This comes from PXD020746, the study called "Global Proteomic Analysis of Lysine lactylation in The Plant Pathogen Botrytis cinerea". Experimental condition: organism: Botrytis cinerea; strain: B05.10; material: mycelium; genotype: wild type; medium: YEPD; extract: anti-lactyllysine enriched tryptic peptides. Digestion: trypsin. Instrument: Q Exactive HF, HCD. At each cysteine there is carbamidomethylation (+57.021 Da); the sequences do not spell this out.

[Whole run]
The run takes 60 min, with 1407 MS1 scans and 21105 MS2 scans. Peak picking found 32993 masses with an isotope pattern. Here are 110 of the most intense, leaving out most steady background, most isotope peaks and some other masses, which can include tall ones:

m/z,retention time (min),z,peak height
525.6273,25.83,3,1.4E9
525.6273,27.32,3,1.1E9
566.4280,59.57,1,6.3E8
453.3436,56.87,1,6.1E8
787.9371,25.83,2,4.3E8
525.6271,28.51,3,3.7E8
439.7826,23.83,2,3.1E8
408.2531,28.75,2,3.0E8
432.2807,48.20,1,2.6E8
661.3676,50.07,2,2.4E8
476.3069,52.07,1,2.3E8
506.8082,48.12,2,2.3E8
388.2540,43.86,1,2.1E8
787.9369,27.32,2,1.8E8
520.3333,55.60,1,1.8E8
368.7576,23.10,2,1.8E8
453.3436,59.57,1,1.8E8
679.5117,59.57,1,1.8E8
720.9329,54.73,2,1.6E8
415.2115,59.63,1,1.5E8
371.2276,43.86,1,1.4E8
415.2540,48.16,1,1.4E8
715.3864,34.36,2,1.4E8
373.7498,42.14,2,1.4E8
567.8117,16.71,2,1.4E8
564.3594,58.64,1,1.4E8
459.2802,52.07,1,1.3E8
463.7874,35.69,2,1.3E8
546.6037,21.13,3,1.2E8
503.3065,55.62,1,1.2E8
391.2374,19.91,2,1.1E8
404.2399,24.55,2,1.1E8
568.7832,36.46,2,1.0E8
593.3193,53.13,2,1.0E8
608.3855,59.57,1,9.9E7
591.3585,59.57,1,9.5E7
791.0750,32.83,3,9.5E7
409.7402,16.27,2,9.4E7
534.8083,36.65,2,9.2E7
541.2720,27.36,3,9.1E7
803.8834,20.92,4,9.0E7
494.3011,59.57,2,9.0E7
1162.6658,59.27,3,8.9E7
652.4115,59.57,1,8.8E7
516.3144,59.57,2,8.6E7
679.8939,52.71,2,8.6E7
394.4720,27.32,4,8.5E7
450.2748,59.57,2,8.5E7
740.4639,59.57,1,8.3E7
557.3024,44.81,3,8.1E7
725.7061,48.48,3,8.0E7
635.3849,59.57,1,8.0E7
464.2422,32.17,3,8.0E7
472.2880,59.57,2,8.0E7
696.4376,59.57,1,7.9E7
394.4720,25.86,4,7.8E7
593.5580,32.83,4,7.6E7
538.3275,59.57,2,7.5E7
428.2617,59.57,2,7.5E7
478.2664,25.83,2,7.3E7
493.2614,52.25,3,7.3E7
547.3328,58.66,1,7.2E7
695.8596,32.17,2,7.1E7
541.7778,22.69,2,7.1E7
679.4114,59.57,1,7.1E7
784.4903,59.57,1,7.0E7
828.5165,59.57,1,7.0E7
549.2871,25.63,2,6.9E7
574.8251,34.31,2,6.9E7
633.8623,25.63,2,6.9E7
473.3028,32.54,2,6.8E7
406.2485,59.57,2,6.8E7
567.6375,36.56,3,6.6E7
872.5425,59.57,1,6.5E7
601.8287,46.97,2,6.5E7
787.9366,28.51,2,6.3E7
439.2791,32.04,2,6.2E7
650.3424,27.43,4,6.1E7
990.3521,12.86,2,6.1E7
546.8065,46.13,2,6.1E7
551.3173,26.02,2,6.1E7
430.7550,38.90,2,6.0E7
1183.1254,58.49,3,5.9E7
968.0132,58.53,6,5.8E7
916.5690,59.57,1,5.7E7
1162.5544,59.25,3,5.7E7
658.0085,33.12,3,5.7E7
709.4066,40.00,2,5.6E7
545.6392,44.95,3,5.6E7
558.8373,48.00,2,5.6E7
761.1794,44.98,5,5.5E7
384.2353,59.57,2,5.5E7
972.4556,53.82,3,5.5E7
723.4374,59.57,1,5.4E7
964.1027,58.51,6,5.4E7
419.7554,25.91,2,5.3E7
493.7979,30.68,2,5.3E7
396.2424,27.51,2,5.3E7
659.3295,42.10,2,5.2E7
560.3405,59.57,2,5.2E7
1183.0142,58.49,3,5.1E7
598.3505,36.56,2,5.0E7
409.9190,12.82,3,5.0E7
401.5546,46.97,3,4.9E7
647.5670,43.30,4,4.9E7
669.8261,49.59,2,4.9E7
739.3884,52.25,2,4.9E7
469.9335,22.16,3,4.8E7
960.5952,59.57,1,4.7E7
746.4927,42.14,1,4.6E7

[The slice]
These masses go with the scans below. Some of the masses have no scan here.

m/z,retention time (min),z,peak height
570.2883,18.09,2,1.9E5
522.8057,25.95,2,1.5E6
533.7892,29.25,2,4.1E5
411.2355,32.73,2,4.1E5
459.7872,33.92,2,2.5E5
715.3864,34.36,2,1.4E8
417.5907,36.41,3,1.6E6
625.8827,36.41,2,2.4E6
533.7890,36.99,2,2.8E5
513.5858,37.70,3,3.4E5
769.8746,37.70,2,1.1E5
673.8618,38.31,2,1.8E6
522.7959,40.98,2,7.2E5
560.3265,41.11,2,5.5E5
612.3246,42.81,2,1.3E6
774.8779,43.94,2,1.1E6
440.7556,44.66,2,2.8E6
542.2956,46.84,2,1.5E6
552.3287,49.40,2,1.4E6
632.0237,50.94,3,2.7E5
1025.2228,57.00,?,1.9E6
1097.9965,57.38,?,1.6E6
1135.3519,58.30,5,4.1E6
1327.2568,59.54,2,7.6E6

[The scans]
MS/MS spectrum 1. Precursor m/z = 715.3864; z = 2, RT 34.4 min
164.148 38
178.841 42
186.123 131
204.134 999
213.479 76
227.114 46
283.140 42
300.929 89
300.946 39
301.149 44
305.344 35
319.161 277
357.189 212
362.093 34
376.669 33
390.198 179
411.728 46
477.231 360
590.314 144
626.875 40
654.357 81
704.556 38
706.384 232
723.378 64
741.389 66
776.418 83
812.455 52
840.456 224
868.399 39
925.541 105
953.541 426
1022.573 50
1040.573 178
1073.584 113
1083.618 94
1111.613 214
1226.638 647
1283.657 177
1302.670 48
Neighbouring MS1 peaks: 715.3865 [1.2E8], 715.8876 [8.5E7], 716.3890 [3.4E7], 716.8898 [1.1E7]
Identified fragments: 204.13 -> y2+ +GK; 319.16 -> y3+ +D; 390.20 -> y4+ +A; 477.23 -> y5+ +S; 590.31 -> y6+ +L; 776.42 -> y8+ +SV; 1073.58 -> y11+ +PTV; 357.19 -> b3+ +[+42.0106]-ASR; 654.36 -> b6+ +PTV; 741.39 -> b7+ +S; 840.46 -> b8+ +V; 953.54 -> b9+ +L; 1040.57 -> b10+ +S; 1111.61 -> b11+ +A; 1226.64 -> b12+ +D; 1283.66 -> b13+ +G; 186.12 -> y2-H2O+; 301.15 -> y3-H2O+; 723.38 -> b7-H2O+; 411.73 -> b8-H2O++; 1022.57 -> b10-H2O+; 925.54 -> a9+; 1083.62 -> a11+; 706.38 -> p-H2O++
Suggested sequence: [+42.0106]-ASRPTVSVLSADGK (99%)

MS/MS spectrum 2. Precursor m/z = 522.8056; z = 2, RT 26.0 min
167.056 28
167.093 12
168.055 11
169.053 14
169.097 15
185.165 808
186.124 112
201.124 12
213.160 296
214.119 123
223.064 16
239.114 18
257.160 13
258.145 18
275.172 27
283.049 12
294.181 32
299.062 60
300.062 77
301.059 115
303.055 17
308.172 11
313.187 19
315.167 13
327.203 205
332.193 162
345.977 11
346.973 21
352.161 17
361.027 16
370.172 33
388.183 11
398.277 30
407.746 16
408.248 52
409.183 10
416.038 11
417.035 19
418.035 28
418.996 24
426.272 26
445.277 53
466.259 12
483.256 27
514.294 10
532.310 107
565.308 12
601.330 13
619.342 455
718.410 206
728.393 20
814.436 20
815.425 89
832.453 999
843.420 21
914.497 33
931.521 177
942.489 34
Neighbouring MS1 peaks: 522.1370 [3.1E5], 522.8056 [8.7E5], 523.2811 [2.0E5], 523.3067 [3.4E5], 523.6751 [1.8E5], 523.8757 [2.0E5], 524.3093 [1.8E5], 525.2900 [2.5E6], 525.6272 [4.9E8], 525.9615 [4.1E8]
Identified fragments: 275.17 -> y2+ +QK; 332.19 -> y3+ +G; 445.28 -> y4+ +I; 532.31 -> y5+ +S; 619.34 -> y6+ +S; 718.41 -> y7+ +V; 832.45 -> y8+ +N; 931.52 -> y9+ +V; 466.26 -> y9++; 213.16 -> b2+ +IV; 327.20 -> b3+ +N; 426.27 -> b4+ +V; 257.16 -> y2-H2O+; 258.15 -> y2-NH3+; 315.17 -> y3-NH3+; 601.33 -> y6-H2O+; 814.44 -> y8-H2O+; 815.43 -> y8-NH3+; 914.50 -> y9-NH3+; 185.17 -> a2+; 398.28 -> a4+; 514.29 -> p-NH3++; 186.12 -> internal VN-CO; 201.12 -> internal SI; 214.12 -> internal VN; 313.19 -> internal VNV; 388.18 -> internal NVSS
Suggested sequence: IVNVSSIGQK (99%)

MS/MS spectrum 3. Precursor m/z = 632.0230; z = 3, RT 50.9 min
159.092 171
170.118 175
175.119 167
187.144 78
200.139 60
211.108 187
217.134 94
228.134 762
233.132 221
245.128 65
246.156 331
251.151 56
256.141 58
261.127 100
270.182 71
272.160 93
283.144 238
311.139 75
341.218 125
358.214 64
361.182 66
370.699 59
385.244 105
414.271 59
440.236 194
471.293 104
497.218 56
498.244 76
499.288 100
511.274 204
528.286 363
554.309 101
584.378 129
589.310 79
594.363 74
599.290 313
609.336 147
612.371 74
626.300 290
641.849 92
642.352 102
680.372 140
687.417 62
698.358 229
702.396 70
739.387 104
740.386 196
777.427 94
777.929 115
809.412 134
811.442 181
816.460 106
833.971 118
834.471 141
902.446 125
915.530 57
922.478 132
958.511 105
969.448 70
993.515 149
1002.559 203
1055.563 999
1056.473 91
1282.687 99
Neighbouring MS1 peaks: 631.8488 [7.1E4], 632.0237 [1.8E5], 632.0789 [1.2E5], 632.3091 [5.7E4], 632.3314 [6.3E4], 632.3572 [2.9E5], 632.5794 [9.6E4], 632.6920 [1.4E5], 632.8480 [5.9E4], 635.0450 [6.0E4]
Identified fragments: 175.12 -> y1+ +R; 246.16 -> y2+ +A; 361.18 -> y3+ +D; 498.24 -> y4+ +H; 599.29 -> y5+ +T; 698.36 -> y6+ +V; 811.44 -> y7+ +L; 958.51 -> y8+ +F; 1055.56 -> y9+ +P; 528.29 -> y9++; 1282.69 -> y12+ +GGI; 641.85 -> y12++; 777.43 -> y14++ +GK[+86.0368]; 833.97 -> y15++ +L; 228.13 -> b2+ +VQ; 341.22 -> b3+ +L; 612.37 -> b5+ +GK[+86.0368]; 211.11 -> b2-NH3+; 594.36 -> b5-H2O+; 200.14 -> a2+; 584.38 -> a5+; 217.13 -> internal PF-CO; 245.13 -> internal PF; 272.16 -> internal GK[+86.0368]; 358.21 -> internal IPF; 385.24 -> internal LGK[+86.0368]; 471.29 -> internal IPFL; 642.35 -> y12++ 13C; 777.93 -> y14++ 13C; 834.47 -> y15++ 13C
Suggested sequence: VQLGK[+86.0368]GGIPFLVTHDAR (90%)

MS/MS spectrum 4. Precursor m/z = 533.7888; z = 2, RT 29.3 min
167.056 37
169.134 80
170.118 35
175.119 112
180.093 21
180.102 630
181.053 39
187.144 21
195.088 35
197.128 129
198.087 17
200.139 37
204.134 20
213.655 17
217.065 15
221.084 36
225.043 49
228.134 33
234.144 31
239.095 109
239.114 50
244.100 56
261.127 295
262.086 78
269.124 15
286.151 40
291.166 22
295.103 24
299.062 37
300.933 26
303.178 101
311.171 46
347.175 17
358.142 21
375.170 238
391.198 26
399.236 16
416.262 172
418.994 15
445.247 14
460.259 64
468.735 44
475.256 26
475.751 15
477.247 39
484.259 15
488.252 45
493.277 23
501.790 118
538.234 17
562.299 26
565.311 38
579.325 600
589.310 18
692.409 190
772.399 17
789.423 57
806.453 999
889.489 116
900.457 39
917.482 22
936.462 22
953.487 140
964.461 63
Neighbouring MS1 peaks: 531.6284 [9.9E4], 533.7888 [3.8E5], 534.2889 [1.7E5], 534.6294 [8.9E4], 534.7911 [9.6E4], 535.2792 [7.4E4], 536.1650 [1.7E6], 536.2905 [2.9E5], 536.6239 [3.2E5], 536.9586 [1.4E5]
Identified fragments: 175.12 -> y1+ +R; 303.18 -> y2+ +Q; 416.26 -> y3+ +I; 579.33 -> y4+ +Y; 692.41 -> y5+ +I; 806.45 -> y6+ +N; 953.49 -> y7+ +M[+15.9949]; 477.25 -> y7++; 261.13 -> b2+ +IM[+15.9949]; 375.17 -> b3+ +N; 488.25 -> b4+ +I; 286.15 -> y2-NH3+; 399.24 -> y3-NH3+; 562.30 -> y4-NH3+; 789.42 -> y6-NH3+; 889.49 -> y7-CH4SO+; 936.46 -> y7-NH3+; 445.25 -> y7-CH4SO++; 468.74 -> y7-NH3++; 197.13 -> b2-CH4SO+; 311.17 -> b3-CH4SO+; 358.14 -> b3-NH3+; 347.18 -> a3+; 460.26 -> a4+; 501.79 -> p-CH4SO++; 200.14 -> internal NI-CO; 228.13 -> internal NI; 262.09 -> internal M[+15.9949]N; 391.20 -> internal NIY; 538.23 -> internal M[+15.9949]NIY
Suggested sequence: IM[+15.9949]NIYIQR (99%)

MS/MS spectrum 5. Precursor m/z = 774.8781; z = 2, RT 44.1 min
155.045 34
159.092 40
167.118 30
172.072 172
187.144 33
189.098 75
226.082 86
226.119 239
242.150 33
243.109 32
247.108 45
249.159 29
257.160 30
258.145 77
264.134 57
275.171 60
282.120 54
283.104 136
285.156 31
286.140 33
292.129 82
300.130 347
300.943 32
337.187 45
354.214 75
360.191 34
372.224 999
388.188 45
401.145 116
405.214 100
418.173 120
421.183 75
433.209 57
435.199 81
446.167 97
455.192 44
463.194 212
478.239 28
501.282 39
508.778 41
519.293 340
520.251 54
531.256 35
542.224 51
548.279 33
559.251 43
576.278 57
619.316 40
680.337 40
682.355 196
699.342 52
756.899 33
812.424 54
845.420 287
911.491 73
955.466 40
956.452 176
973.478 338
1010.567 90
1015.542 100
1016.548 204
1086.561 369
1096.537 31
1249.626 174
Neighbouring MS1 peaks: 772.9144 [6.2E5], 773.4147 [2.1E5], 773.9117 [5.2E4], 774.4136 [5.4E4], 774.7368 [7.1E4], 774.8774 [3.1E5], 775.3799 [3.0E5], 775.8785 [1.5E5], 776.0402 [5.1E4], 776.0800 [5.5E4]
Identified fragments: 275.17 -> y2+ +QK; 372.22 -> y3+ +P; 519.29 -> y4+ +F; 682.36 -> y5+ +Y; 845.42 -> y6+ +Y; 973.48 -> y7+ +Q; 1086.56 -> y8+ +I; 1249.63 -> y9+ +Y; 172.07 -> b2+ +GN; 300.13 -> b3+ +Q; 463.19 -> b4+ +Y; 576.28 -> b5+ +I; 257.16 -> y2-H2O+; 258.15 -> y2-NH3+; 354.21 -> y3-H2O+; 501.28 -> y4-H2O+; 956.45 -> y7-NH3+; 155.05 -> b2-NH3+; 282.12 -> b3-H2O+; 283.10 -> b3-NH3+; 446.17 -> b4-NH3+; 559.25 -> b5-NH3+; 435.20 -> a4+; 548.28 -> a5+; 226.12 -> internal PQ; 242.15 -> internal IQ; 243.11 -> internal NQ; 264.13 -> internal QY-CO; 292.13 -> internal QY; 405.21 -> internal QYI; 455.19 -> internal QYY
Suggested sequence: GNQYIQYYFPQK (99%)

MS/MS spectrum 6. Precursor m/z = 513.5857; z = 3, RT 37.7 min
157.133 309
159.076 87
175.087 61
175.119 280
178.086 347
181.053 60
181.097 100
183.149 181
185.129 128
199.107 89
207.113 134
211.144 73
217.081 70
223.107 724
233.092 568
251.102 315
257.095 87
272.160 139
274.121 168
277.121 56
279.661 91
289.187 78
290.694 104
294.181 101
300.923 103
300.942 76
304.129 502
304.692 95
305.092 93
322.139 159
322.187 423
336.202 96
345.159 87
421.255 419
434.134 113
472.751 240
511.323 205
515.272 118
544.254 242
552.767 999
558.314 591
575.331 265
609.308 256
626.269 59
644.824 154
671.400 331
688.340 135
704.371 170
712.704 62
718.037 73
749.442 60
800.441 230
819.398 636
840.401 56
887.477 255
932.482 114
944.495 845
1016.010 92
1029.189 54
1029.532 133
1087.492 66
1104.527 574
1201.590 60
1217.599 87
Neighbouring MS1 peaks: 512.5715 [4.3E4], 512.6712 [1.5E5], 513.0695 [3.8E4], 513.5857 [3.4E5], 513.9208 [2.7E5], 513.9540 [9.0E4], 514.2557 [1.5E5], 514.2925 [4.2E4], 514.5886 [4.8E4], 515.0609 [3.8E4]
Identified fragments: 175.12 -> y1+ +R; 322.19 -> y2+ +F; 421.26 -> y3+ +V; 558.31 -> y4+ +H; 279.66 -> y4++; 671.40 -> y5+ +L; 336.20 -> y5++; 800.44 -> y6+ +E; 887.48 -> y7+ +S; 944.50 -> y8+ +G; 472.75 -> y8++; 1104.53 -> y9+ +C; 552.77 -> y9++; 1217.60 -> y10+ +L; 609.31 -> y10++; 644.82 -> y11++ +A; 688.34 -> y12++ +S; 251.10 -> b2+ +YS; 322.14 -> b3+ +A; 1087.49 -> y9-NH3+; 544.25 -> y9-NH3++; 233.09 -> b2-H2O+; 304.13 -> b3-H2O+; 223.11 -> a2+; 157.13 -> internal AL-CO; 159.08 -> internal SA; 185.13 -> internal AL; 217.08 -> internal SE; 272.16 -> internal SAL; 274.12 -> internal LC; 305.09 -> internal CGS; 345.16 -> internal ALC; 434.13 -> internal CGSE
Suggested sequence: YSALCGSELHVFR (99%)

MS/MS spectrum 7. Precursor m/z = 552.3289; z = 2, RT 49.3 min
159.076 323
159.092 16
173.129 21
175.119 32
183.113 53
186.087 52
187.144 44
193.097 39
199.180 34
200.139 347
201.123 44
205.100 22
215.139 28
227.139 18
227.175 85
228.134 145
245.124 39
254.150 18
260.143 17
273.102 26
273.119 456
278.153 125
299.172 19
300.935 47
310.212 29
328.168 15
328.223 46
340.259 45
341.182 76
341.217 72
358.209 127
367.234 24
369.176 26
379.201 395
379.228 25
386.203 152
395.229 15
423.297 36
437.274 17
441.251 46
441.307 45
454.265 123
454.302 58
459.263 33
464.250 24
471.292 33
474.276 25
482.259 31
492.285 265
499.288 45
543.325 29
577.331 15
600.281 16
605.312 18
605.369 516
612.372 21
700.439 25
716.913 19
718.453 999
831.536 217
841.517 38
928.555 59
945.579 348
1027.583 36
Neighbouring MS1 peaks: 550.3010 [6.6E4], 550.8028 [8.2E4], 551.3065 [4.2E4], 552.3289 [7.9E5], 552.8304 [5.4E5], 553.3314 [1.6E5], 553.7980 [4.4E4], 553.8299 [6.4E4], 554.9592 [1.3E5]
Identified fragments: 278.15 -> y2+ +MK; 379.20 -> y3+ +T; 492.29 -> y4+ +I; 605.37 -> y5+ +L; 718.45 -> y6+ +L; 831.54 -> y7+ +I; 945.58 -> y8+ +N; 159.08 -> b2+ +SA; 273.12 -> b3+ +N; 386.20 -> b4+ +I; 499.29 -> b5+ +L; 612.37 -> b6+ +L; 260.14 -> y2-H2O+; 474.28 -> y4-H2O+; 700.44 -> y6-H2O+; 928.56 -> y8-NH3+; 369.18 -> b4-NH3+; 482.26 -> b5-NH3+; 245.12 -> a3+; 358.21 -> a4+; 471.29 -> a5+; 543.33 -> p-H2O++; 186.09 -> internal AN; 187.14 -> internal IT-CO; 199.18 -> internal IL-CO; 200.14 -> internal NI-CO; 215.14 -> internal IT; 227.18 -> internal IL; 228.13 -> internal NI; 299.17 -> internal ANI; 310.21 -> internal LIT-H2O; 328.22 -> internal LIT; 340.26 -> internal ILL; 341.22 -> internal NIL; 441.31 -> internal LLIT; 454.30 -> internal NILL; 459.26 -> internal LITM
Suggested sequence: SANILLITMK (99%)

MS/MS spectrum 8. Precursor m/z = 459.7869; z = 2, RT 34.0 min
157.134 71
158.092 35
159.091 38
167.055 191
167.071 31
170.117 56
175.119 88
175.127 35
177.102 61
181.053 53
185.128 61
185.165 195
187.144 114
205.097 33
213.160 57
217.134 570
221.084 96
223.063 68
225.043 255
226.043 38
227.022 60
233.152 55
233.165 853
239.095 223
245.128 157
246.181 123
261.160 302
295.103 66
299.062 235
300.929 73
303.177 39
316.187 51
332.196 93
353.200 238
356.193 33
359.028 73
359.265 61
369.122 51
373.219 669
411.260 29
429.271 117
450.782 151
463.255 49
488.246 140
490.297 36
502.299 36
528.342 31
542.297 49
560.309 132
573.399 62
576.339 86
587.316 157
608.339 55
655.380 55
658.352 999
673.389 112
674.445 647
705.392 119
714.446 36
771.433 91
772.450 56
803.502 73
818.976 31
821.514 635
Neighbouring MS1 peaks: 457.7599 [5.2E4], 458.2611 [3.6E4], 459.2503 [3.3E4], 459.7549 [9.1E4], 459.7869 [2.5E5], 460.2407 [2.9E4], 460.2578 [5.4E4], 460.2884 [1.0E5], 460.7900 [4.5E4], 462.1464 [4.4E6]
Identified fragments: 246.18 -> y2+ +VK; 359.27 -> y3+ +L; 573.40 -> y4+ +K[+86.0368]; 674.45 -> y5+ +T; 821.51 -> y6+ +F; 411.26 -> y6++; 245.13 -> b2+ +PF; 560.31 -> b4+ +TK[+86.0368]; 673.39 -> b5+ +L; 803.50 -> y6-H2O+; 542.30 -> b4-H2O+; 655.38 -> b5-H2O+; 217.13 -> a2+; 450.78 -> p-H2O++; 429.27 -> internal TK[+86.0368]L; 463.26 -> internal FTK[+86.0368]; 528.34 -> internal TK[+86.0368]LV; 576.34 -> internal FTK[+86.0368]L
Suggested sequence: PFTK[+86.0368]LVK (90%)

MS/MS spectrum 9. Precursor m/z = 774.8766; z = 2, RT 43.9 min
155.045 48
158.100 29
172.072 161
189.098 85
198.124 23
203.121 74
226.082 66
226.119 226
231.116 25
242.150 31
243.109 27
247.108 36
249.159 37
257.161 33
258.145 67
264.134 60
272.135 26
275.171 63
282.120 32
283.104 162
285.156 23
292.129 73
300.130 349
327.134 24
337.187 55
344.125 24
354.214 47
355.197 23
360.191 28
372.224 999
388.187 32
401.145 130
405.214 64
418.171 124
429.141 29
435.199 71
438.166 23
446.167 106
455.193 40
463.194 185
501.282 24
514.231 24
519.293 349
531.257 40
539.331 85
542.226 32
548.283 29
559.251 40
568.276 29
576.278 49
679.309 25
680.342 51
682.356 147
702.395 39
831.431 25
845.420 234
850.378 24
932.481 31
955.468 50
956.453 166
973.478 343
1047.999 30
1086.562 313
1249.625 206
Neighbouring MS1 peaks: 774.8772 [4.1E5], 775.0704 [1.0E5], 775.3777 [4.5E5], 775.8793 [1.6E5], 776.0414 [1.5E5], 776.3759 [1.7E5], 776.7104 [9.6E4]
The same precursor as scan 5 and at about the same time. Shared peaks include that scan's y2+, y3+, y4+, y5+, y6+, y7+, y8+ and y9+.
Identified fragments: 275.17 -> y2+ +QK; 372.22 -> y3+ +P; 519.29 -> y4+ +F; 682.36 -> y5+ +Y; 845.42 -> y6+ +Y; 973.48 -> y7+ +Q; 1086.56 -> y8+ +I; 1249.63 -> y9+ +Y; 172.07 -> b2+ +GN; 300.13 -> b3+ +Q; 463.19 -> b4+ +Y; 576.28 -> b5+ +I; 257.16 -> y2-H2O+; 258.15 -> y2-NH3+; 354.21 -> y3-H2O+; 355.20 -> y3-NH3+; 501.28 -> y4-H2O+; 956.45 -> y7-NH3+; 155.05 -> b2-NH3+; 282.12 -> b3-H2O+; 283.10 -> b3-NH3+; 446.17 -> b4-NH3+; 559.25 -> b5-NH3+; 850.38 -> b7-NH3+; 272.14 -> a3+; 435.20 -> a4+; 548.28 -> a5+; 198.12 -> internal PQ-CO; 226.12 -> internal PQ; 242.15 -> internal IQ; 243.11 -> internal NQ; 264.13 -> internal QY-CO; 292.13 -> internal QY; 327.13 -> internal YY; 405.21 -> internal QYI; 455.19 -> internal QYY; 568.28 -> internal YIQY
Suggested sequence: GNQYIQYYFPQK (99%)

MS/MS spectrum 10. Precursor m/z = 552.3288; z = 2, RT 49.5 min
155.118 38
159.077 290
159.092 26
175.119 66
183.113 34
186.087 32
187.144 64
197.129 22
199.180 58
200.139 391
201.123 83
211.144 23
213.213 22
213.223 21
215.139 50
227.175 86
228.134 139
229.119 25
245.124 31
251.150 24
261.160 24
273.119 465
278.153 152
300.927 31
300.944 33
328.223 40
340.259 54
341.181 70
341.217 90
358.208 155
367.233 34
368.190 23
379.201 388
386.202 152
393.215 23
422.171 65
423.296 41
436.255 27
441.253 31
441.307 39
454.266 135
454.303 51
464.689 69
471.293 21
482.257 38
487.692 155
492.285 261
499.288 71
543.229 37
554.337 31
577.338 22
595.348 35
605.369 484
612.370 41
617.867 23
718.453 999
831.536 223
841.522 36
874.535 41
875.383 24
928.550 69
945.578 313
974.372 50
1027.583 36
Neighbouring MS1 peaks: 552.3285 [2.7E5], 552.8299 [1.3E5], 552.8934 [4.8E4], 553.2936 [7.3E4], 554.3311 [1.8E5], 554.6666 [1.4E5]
Same precursor as scan 7 and at about the same time. The peaks in common include scan 7's b6+, y2+, y3+, y4+, y5+, y6+, y7+ and y8+.
Identified fragments: 278.15 -> y2+ +MK; 379.20 -> y3+ +T; 492.29 -> y4+ +I; 605.37 -> y5+ +L; 718.45 -> y6+ +L; 831.54 -> y7+ +I; 945.58 -> y8+ +N; 159.08 -> b2+ +SA; 273.12 -> b3+ +N; 386.20 -> b4+ +I; 499.29 -> b5+ +L; 612.37 -> b6+ +L; 928.55 -> y8-NH3+; 368.19 -> b4-H2O+; 482.26 -> b5-NH3+; 595.35 -> b6-NH3+; 245.12 -> a3+; 358.21 -> a4+; 471.29 -> a5+; 186.09 -> internal AN; 187.14 -> internal IT-CO; 197.13 -> internal IT-H2O; 199.18 -> internal IL-CO; 200.14 -> internal NI-CO; 215.14 -> internal IT; 227.18 -> internal IL; 228.13 -> internal NI; 328.22 -> internal LIT; 340.26 -> internal ILL; 341.22 -> internal NIL; 441.31 -> internal LLIT; 454.30 -> internal NILL
Suggested sequence: SANILLITMK (99%)

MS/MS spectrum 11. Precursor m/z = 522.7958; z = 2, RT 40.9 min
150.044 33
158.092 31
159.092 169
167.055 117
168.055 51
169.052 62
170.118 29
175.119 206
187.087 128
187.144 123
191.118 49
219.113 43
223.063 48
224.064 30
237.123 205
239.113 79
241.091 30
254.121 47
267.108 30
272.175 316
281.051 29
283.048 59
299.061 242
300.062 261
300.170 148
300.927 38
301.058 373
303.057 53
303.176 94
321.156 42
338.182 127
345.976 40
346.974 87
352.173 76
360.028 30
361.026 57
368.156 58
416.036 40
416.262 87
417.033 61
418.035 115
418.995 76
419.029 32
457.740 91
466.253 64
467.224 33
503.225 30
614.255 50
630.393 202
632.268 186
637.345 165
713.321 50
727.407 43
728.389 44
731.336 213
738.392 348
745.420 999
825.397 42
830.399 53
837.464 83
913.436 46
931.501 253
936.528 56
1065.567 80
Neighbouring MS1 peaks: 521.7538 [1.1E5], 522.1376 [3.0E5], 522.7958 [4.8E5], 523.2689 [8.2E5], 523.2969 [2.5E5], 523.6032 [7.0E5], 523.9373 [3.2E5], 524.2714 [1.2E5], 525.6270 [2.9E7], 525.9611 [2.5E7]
Identified fragments: 175.12 -> y1+ +R; 303.18 -> y2+ +Q; 416.26 -> y3+ +L; 630.39 -> y4+ +K[+86.0368]; 745.42 -> y5+ +D; 931.50 -> y6+ +W; 466.25 -> y6++; 300.17 -> b2+ +LW; 158.09 -> y1-NH3+; 727.41 -> y5-H2O+; 728.39 -> y5-NH3+; 457.74 -> y6-NH3++; 272.18 -> a2+; 159.09 -> immonium W
Suggested sequence: LWDK[+86.0368]LQR (85%); or something else (15%)

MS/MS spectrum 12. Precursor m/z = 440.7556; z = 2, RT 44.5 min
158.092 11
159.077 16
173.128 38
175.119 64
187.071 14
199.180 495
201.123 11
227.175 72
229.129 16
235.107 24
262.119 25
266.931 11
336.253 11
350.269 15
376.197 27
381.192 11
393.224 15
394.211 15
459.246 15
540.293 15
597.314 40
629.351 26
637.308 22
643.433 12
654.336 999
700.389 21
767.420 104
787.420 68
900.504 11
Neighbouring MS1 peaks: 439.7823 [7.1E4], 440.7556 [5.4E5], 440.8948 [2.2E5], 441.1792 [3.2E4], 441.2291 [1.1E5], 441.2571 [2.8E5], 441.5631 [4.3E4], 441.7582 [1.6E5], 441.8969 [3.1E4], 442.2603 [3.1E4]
Identified fragments: 175.12 -> y1+ +R; 393.22 -> y3+ +FA; 540.29 -> y4+ +F; 597.31 -> y5+ +G; 654.34 -> y6+ +G; 767.42 -> y7+ +I; 227.18 -> b2+ +LI; 158.09 -> y1-NH3+; 229.13 -> y2-NH3+; 376.20 -> y3-NH3+; 637.31 -> y6-NH3+; 199.18 -> a2+; 262.12 -> internal GGF
Suggested sequence: LIGGFFAR (99%)

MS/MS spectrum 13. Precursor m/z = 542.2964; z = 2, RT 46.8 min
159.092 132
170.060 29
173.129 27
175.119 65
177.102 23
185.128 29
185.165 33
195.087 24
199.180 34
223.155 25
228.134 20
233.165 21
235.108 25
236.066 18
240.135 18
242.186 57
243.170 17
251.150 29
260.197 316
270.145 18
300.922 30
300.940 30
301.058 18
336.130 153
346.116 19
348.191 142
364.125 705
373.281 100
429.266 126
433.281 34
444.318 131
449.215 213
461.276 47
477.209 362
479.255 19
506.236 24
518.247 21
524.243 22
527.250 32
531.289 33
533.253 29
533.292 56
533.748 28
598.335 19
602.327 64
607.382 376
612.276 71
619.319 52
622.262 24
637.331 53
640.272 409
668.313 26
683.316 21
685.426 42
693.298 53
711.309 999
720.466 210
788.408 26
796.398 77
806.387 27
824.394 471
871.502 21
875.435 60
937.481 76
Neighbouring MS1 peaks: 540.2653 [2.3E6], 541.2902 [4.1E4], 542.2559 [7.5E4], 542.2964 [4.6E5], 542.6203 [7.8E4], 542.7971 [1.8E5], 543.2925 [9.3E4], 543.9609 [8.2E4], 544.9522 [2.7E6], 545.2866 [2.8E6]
Identified fragments: 260.20 -> y2+ +LK; 373.28 -> y3+ +L; 444.32 -> y4+ +A; 607.38 -> y5+ +Y; 720.47 -> y6+ +L; 429.27 -> y7++ +H; 364.13 -> b3+ +[-17.0265]-QDH; 477.21 -> b4+ +L; 640.27 -> b5+ +Y; 711.31 -> b6+ +A; 824.39 -> b7+ +L; 937.48 -> b8+ +L; 242.19 -> y2-H2O+; 243.17 -> y2-NH3+; 346.12 -> b3-H2O+; 622.26 -> b5-H2O+; 693.30 -> b6-H2O+; 806.39 -> b7-H2O+; 336.13 -> a3+; 449.22 -> a4+; 612.28 -> a5+; 683.32 -> a6+; 796.40 -> a7+; 533.29 -> p-H2O++; 185.13 -> internal AL; 223.16 -> internal HL-CO; 235.11 -> internal YA; 251.15 -> internal HL; 348.19 -> internal LYA; 461.28 -> internal LYAL
Suggested sequence: [-17.0265]-QDHLYALLK (99%)

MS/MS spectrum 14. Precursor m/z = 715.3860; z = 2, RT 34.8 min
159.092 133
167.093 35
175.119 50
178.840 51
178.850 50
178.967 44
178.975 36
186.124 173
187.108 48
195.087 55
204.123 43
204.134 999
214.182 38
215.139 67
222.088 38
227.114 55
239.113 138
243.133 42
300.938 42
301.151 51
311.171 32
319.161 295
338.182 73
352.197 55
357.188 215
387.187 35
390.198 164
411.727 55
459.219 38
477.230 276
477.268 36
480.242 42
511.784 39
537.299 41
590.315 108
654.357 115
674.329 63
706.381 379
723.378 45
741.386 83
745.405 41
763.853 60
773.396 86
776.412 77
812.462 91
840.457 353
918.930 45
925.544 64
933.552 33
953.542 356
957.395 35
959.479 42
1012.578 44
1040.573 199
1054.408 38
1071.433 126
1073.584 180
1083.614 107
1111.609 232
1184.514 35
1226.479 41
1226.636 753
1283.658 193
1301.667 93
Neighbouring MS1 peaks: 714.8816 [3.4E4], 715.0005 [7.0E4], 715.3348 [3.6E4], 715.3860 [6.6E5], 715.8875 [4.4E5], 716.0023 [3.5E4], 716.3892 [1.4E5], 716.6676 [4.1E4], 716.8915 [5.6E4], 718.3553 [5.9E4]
Same precursor as scan 1 and at about the same time. Recurring here: that scan's b13+, y2+, y3+, y4+, y5+, y6+, y8+ and y11+.
Identified fragments: 204.13 -> y2+ +GK; 319.16 -> y3+ +D; 390.20 -> y4+ +A; 477.23 -> y5+ +S; 590.32 -> y6+ +L; 776.41 -> y8+ +SV; 1073.58 -> y11+ +PTV; 537.30 -> y11++; 357.19 -> b3+ +[+42.0106]-ASR; 654.36 -> b6+ +PTV; 741.39 -> b7+ +S; 840.46 -> b8+ +V; 953.54 -> b9+ +L; 1040.57 -> b10+ +S; 1111.61 -> b11+ +A; 1226.64 -> b12+ +D; 1283.66 -> b13+ +G; 186.12 -> y2-H2O+; 187.11 -> y2-NH3+; 301.15 -> y3-H2O+; 459.22 -> y5-H2O+; 723.38 -> b7-H2O+; 411.73 -> b8-H2O++; 511.78 -> b10-H2O++; 812.46 -> a8+; 925.54 -> a9+; 1012.58 -> a10+; 1083.61 -> a11+; 706.38 -> p-H2O++; 387.19 -> internal LSAD
Suggested sequence: [+42.0106]-ASRPTVSVLSADGK (99%)

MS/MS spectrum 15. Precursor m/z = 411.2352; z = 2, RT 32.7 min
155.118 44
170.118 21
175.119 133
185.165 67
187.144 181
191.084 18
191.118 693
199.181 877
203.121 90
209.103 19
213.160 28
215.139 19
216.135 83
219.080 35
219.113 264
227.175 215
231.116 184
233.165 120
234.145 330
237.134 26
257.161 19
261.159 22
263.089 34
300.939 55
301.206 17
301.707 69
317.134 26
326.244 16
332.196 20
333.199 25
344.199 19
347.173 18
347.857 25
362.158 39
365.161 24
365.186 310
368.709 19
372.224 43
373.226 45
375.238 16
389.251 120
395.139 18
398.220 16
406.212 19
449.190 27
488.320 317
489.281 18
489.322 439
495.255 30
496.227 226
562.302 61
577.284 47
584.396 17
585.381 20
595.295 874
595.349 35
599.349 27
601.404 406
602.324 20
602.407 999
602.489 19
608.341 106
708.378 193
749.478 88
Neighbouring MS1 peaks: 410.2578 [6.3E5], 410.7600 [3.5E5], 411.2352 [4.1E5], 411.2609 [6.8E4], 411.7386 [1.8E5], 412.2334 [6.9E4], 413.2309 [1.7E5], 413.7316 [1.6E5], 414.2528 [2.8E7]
Identified fragments: 234.15 -> y2+ +SK; 365.19 -> y3+ +M; 496.23 -> y4+ +M; 595.30 -> y5+ +V; 708.38 -> y6+ +I; 227.18 -> b2+ +LI; 326.24 -> b3+ +V; 216.14 -> y2-H2O+; 347.17 -> y3-H2O+; 577.28 -> y5-H2O+; 199.18 -> a2+; 344.20 -> internal IVM; 362.16 -> internal VMM; 449.19 -> internal VMMS
Suggested sequence: LIVMMSK (85%); or something else (15%)

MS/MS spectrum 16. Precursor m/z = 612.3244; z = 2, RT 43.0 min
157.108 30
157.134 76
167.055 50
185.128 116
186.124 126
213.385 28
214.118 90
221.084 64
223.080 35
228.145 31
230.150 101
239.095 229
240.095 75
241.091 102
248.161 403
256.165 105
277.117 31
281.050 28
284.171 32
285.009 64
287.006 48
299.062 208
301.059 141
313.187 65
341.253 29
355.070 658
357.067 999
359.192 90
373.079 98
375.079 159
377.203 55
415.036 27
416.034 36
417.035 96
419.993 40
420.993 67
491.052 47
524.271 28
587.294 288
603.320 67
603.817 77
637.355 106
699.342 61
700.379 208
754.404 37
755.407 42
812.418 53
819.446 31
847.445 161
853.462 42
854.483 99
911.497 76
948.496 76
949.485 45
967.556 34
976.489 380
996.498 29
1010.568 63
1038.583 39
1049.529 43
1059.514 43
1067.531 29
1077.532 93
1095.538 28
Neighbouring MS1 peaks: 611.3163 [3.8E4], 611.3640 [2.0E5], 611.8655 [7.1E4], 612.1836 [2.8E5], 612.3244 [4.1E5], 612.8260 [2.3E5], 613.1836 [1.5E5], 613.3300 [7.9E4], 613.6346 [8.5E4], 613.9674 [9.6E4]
Identified fragments: 248.16 -> y2+ +TK; 377.20 -> y3+ +E; 524.27 -> y4+ +F; 637.36 -> y5+ +L; 996.50 -> y8+ +PFD; 1067.53 -> y9+ +A; 228.15 -> b2+ +RA; 587.29 -> b5+ +PFD; 700.38 -> b6+ +L; 847.45 -> b7+ +F; 976.49 -> b8+ +E; 1077.53 -> b9+ +T; 230.15 -> y2-H2O+; 359.19 -> y3-H2O+; 1049.53 -> y9-H2O+; 1059.51 -> b9-H2O+; 819.45 -> a7+; 948.50 -> a8+; 603.32 -> p-H2O++; 603.82 -> p-NH3++
Suggested sequence: RAPFDLFETK (99%)

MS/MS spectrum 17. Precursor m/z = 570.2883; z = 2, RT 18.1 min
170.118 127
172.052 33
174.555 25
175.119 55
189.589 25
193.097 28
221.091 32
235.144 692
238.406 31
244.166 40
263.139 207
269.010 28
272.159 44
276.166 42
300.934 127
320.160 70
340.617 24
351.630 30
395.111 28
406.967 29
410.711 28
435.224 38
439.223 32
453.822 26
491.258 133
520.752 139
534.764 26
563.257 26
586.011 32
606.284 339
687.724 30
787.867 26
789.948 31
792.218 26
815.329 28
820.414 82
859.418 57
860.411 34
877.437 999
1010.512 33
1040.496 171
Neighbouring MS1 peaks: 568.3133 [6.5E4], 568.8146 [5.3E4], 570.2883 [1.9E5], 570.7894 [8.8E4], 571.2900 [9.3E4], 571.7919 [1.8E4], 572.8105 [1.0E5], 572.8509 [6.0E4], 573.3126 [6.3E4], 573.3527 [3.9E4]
Identified fragments: 175.12 -> y1+ +R; 276.17 -> y2+ +T; 491.26 -> y4+ +SQ; 606.28 -> y5+ +D; 820.41 -> y6+ +K[+86.0368]; 410.71 -> y6++; 877.44 -> y7+ +G; 439.22 -> y7++; 1040.50 -> y8+ +Y; 520.75 -> y8++; 263.14 -> b2+ +VY; 320.16 -> b3+ +G; 859.42 -> y7-H2O+; 860.41 -> y7-NH3+; 235.14 -> a2+; 193.10 -> internal YG-CO; 221.09 -> internal YG; 244.17 -> internal GK[+86.0368]-CO; 272.16 -> internal GK[+86.0368]; 435.22 -> internal YGK[+86.0368]
Suggested sequence: VYGK[+86.0368]DSQTR (90%)

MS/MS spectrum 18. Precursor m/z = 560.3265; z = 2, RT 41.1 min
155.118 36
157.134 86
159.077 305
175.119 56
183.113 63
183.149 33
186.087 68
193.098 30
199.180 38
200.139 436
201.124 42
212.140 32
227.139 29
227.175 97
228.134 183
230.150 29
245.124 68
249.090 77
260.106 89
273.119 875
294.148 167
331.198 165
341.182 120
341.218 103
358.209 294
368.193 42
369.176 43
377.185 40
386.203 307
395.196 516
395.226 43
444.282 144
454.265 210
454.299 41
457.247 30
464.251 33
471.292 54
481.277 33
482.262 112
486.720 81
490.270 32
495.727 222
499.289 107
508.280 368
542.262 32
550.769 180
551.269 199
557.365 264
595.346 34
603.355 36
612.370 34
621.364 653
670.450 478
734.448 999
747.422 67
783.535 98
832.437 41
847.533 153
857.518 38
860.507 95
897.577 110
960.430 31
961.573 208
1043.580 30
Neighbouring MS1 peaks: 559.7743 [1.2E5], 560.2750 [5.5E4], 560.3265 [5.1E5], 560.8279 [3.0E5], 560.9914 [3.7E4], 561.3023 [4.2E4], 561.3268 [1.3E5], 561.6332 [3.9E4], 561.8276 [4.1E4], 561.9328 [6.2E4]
Against scan 7, the neutral mass is about 16.00 Da heavier. Recurring here: that scan's b2+, b3+, b4+, b5+ and b6+. Shifted by that mass: that scan's y2+ to 294.15, y3+ to 395.20, y4+ to 508.28, y5+ to 621.36, y6+ to 734.45.
Identified fragments: 294.15 -> y2+ +M[+15.9949]K; 395.20 -> y3+ +T; 508.28 -> y4+ +I; 621.36 -> y5+ +L; 734.45 -> y6+ +L; 847.53 -> y7+ +I; 961.57 -> y8+ +N; 159.08 -> b2+ +SA; 273.12 -> b3+ +N; 386.20 -> b4+ +I; 499.29 -> b5+ +L; 612.37 -> b6+ +L; 230.15 -> y2-CH4SO+; 331.20 -> y3-CH4SO+; 377.19 -> y3-H2O+; 444.28 -> y4-CH4SO+; 490.27 -> y4-H2O+; 557.37 -> y5-CH4SO+; 603.36 -> y5-H2O+; 670.45 -> y6-CH4SO+; 783.54 -> y7-CH4SO+; 897.58 -> y8-CH4SO+; 368.19 -> b4-H2O+; 369.18 -> b4-NH3+; 481.28 -> b5-H2O+; 482.26 -> b5-NH3+; 595.35 -> b6-NH3+; 245.12 -> a3+; 358.21 -> a4+; 471.29 -> a5+; 186.09 -> internal AN; 199.18 -> internal IL-CO; 200.14 -> internal NI-CO; 227.18 -> internal IL; 228.13 -> internal NI; 249.09 -> internal TM[+15.9949]; 341.22 -> internal NIL; 454.30 -> internal NILL
Suggested sequence: SANILLITM[+15.9949]K (99%)

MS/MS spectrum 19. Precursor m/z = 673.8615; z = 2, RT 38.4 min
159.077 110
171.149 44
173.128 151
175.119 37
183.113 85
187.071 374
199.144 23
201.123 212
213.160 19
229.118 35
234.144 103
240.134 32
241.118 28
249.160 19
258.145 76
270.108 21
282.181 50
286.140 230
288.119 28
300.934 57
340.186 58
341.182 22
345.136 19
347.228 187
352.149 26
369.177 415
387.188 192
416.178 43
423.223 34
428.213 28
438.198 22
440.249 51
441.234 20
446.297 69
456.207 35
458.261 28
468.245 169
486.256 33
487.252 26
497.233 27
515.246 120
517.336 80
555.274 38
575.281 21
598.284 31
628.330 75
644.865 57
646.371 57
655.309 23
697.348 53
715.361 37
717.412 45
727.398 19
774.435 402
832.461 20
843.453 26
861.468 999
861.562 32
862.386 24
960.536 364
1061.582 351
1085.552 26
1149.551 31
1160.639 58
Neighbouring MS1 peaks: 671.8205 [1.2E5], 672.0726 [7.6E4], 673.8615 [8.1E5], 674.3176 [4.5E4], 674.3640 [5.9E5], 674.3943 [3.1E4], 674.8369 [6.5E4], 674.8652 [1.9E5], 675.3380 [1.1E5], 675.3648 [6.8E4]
Identified fragments: 234.14 -> y2+ +SK; 347.23 -> y3+ +L; 446.30 -> y4+ +V; 517.34 -> y5+ +A; 646.37 -> y6+ +E; 717.41 -> y7+ +A; 774.44 -> y8+ +G; 861.47 -> y9+ +S; 960.54 -> y10+ +V; 1061.58 -> y11+ +T; 187.07 -> b2+ +GE; 286.14 -> b3+ +V; 387.19 -> b4+ +T; 486.26 -> b5+ +V; 843.45 -> y9-H2O+; 369.18 -> b4-H2O+; 468.25 -> b5-H2O+; 555.27 -> b6-H2O+; 159.08 -> a2+; 258.15 -> a3+; 458.26 -> a5+; 173.13 -> internal VT-CO; 183.11 -> internal VT-H2O; 201.12 -> internal VT; 213.16 -> internal VL; 229.12 -> internal EV
Suggested sequence: GEVTVSGAEAVLSK (99%)

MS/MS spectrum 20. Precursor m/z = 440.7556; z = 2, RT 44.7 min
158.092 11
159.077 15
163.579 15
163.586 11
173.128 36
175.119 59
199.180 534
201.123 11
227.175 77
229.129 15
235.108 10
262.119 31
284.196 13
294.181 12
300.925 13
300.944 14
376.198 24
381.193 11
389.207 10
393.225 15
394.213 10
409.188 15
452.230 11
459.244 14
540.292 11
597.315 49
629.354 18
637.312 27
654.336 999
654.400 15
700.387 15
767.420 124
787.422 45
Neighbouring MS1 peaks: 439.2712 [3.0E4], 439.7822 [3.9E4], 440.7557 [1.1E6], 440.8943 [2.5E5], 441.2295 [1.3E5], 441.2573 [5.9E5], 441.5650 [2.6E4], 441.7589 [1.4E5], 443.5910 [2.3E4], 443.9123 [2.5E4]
Same precursor as scan 12 and at about the same time. Recurring here: that scan's b2+, y1+, y3+, y4+, y5+, y6+ and y7+.
Identified fragments: 175.12 -> y1+ +R; 393.23 -> y3+ +FA; 540.29 -> y4+ +F; 597.32 -> y5+ +G; 654.34 -> y6+ +G; 767.42 -> y7+ +I; 227.18 -> b2+ +LI; 284.20 -> b3+ +G; 158.09 -> y1-NH3+; 229.13 -> y2-NH3+; 376.20 -> y3-NH3+; 637.31 -> y6-NH3+; 199.18 -> a2+; 262.12 -> internal GGF; 409.19 -> internal GGFF
Suggested sequence: LIGGFFAR (99%)

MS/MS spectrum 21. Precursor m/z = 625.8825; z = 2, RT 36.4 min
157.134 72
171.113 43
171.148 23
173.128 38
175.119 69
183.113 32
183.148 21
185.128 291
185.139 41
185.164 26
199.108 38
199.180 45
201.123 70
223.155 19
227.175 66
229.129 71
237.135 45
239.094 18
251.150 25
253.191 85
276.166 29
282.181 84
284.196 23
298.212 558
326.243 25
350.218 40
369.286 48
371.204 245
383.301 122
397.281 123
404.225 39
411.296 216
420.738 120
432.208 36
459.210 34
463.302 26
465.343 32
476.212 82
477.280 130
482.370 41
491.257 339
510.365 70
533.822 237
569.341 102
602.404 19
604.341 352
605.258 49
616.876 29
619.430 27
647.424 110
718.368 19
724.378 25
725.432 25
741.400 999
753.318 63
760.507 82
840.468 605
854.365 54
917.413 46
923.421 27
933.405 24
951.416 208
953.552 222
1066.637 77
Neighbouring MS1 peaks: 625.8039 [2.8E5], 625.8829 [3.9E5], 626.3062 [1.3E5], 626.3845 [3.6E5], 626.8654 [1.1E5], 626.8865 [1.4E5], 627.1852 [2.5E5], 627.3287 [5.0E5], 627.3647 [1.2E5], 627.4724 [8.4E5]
Identified fragments: 175.12 -> y1+ +R; 276.17 -> y2+ +T; 404.23 -> y3+ +Q; 491.26 -> y4+ +S; 604.34 -> y5+ +I; 741.40 -> y6+ +H; 371.20 -> y6++; 840.47 -> y7+ +V; 420.74 -> y7++; 953.55 -> y8+ +L; 477.28 -> y8++; 1066.64 -> y9+ +L; 533.82 -> y9++; 569.34 -> y10++ +A; 185.13 -> b2+ +LA; 298.21 -> b3+ +L; 411.30 -> b4+ +L; 510.37 -> b5+ +V; 647.42 -> b6+ +H; 760.51 -> b7+ +I; 724.38 -> y6-NH3+; 157.13 -> a2+; 383.30 -> a4+; 482.37 -> a5+; 619.43 -> a6+; 616.88 -> p-H2O++; 173.13 -> internal IS-CO; 183.11 -> internal IS-H2O; 199.18 -> internal LL-CO; 201.12 -> internal IS; 223.16 -> internal HI-CO; 227.18 -> internal LL; 237.14 -> internal VH; 251.15 -> internal HI; 326.24 -> internal LLV; 350.22 -> internal LVH; 397.28 -> internal ALLV; 463.30 -> internal LLVH
Suggested sequence: LALLVHISQTR (99%)

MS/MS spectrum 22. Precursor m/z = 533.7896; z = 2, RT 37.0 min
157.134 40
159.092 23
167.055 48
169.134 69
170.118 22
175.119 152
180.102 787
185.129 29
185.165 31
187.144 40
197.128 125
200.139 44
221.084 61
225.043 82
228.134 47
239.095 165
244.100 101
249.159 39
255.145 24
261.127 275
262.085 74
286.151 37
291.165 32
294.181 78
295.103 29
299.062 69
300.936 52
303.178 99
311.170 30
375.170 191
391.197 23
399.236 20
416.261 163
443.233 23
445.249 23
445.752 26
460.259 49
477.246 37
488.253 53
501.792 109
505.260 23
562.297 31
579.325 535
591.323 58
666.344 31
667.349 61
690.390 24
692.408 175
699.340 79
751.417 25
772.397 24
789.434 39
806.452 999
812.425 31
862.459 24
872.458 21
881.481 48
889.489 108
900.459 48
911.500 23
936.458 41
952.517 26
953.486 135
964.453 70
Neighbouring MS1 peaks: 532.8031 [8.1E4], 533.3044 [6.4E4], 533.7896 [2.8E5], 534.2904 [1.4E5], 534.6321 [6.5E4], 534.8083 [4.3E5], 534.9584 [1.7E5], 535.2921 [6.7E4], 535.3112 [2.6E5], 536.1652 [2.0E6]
The same precursor as scan 4, but 8 min later. Shared peaks include scan 4's y1+, y2+, y3+, y4+, y5+, y6+, y7+ and y7++.
Identified fragments: 175.12 -> y1+ +R; 303.18 -> y2+ +Q; 416.26 -> y3+ +I; 579.33 -> y4+ +Y; 692.41 -> y5+ +I; 806.45 -> y6+ +N; 953.49 -> y7+ +M[+15.9949]; 477.25 -> y7++; 261.13 -> b2+ +IM[+15.9949]; 375.17 -> b3+ +N; 488.25 -> b4+ +I; 286.15 -> y2-NH3+; 399.24 -> y3-NH3+; 562.30 -> y4-NH3+; 889.49 -> y7-CH4SO+; 936.46 -> y7-NH3+; 445.25 -> y7-CH4SO++; 197.13 -> b2-CH4SO+; 311.17 -> b3-CH4SO+; 460.26 -> a4+; 501.79 -> p-CH4SO++; 200.14 -> internal NI-CO; 228.13 -> internal NI; 262.09 -> internal M[+15.9949]N; 391.20 -> internal NIY; 445.75 -> y7-CH4SO++ 13C
Suggested sequence: IM[+15.9949]NIYIQR (99%)

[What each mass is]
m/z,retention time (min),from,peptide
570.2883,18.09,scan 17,VYGK[+86.0368]DSQTR
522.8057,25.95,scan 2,IVNVSSIGQK
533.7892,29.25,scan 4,IM[+15.9949]NIYIQR
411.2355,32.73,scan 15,LIVMMSK
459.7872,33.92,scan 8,PFTK[+86.0368]LVK
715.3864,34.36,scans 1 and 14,[+42.0106]-ASRPTVSVLSADGK
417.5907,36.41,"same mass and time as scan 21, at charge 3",LALLVHISQTR
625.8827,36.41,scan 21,LALLVHISQTR
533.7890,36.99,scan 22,IM[+15.9949]NIYIQR
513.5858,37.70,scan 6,YSALCGSELHVFR
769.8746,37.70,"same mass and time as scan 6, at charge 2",YSALCGSELHVFR
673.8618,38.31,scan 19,GEVTVSGAEAVLSK
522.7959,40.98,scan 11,LWDK[+86.0368]LQR
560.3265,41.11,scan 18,SANILLITM[+15.9949]K
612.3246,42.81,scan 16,RAPFDLFETK
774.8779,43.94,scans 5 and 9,GNQYIQYYFPQK
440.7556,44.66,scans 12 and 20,LIGGFFAR
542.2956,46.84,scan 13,[-17.0265]-QDHLYALLK
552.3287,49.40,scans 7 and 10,SANILLITMK
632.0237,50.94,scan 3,VQLGK[+86.0368]GGIPFLVTHDAR
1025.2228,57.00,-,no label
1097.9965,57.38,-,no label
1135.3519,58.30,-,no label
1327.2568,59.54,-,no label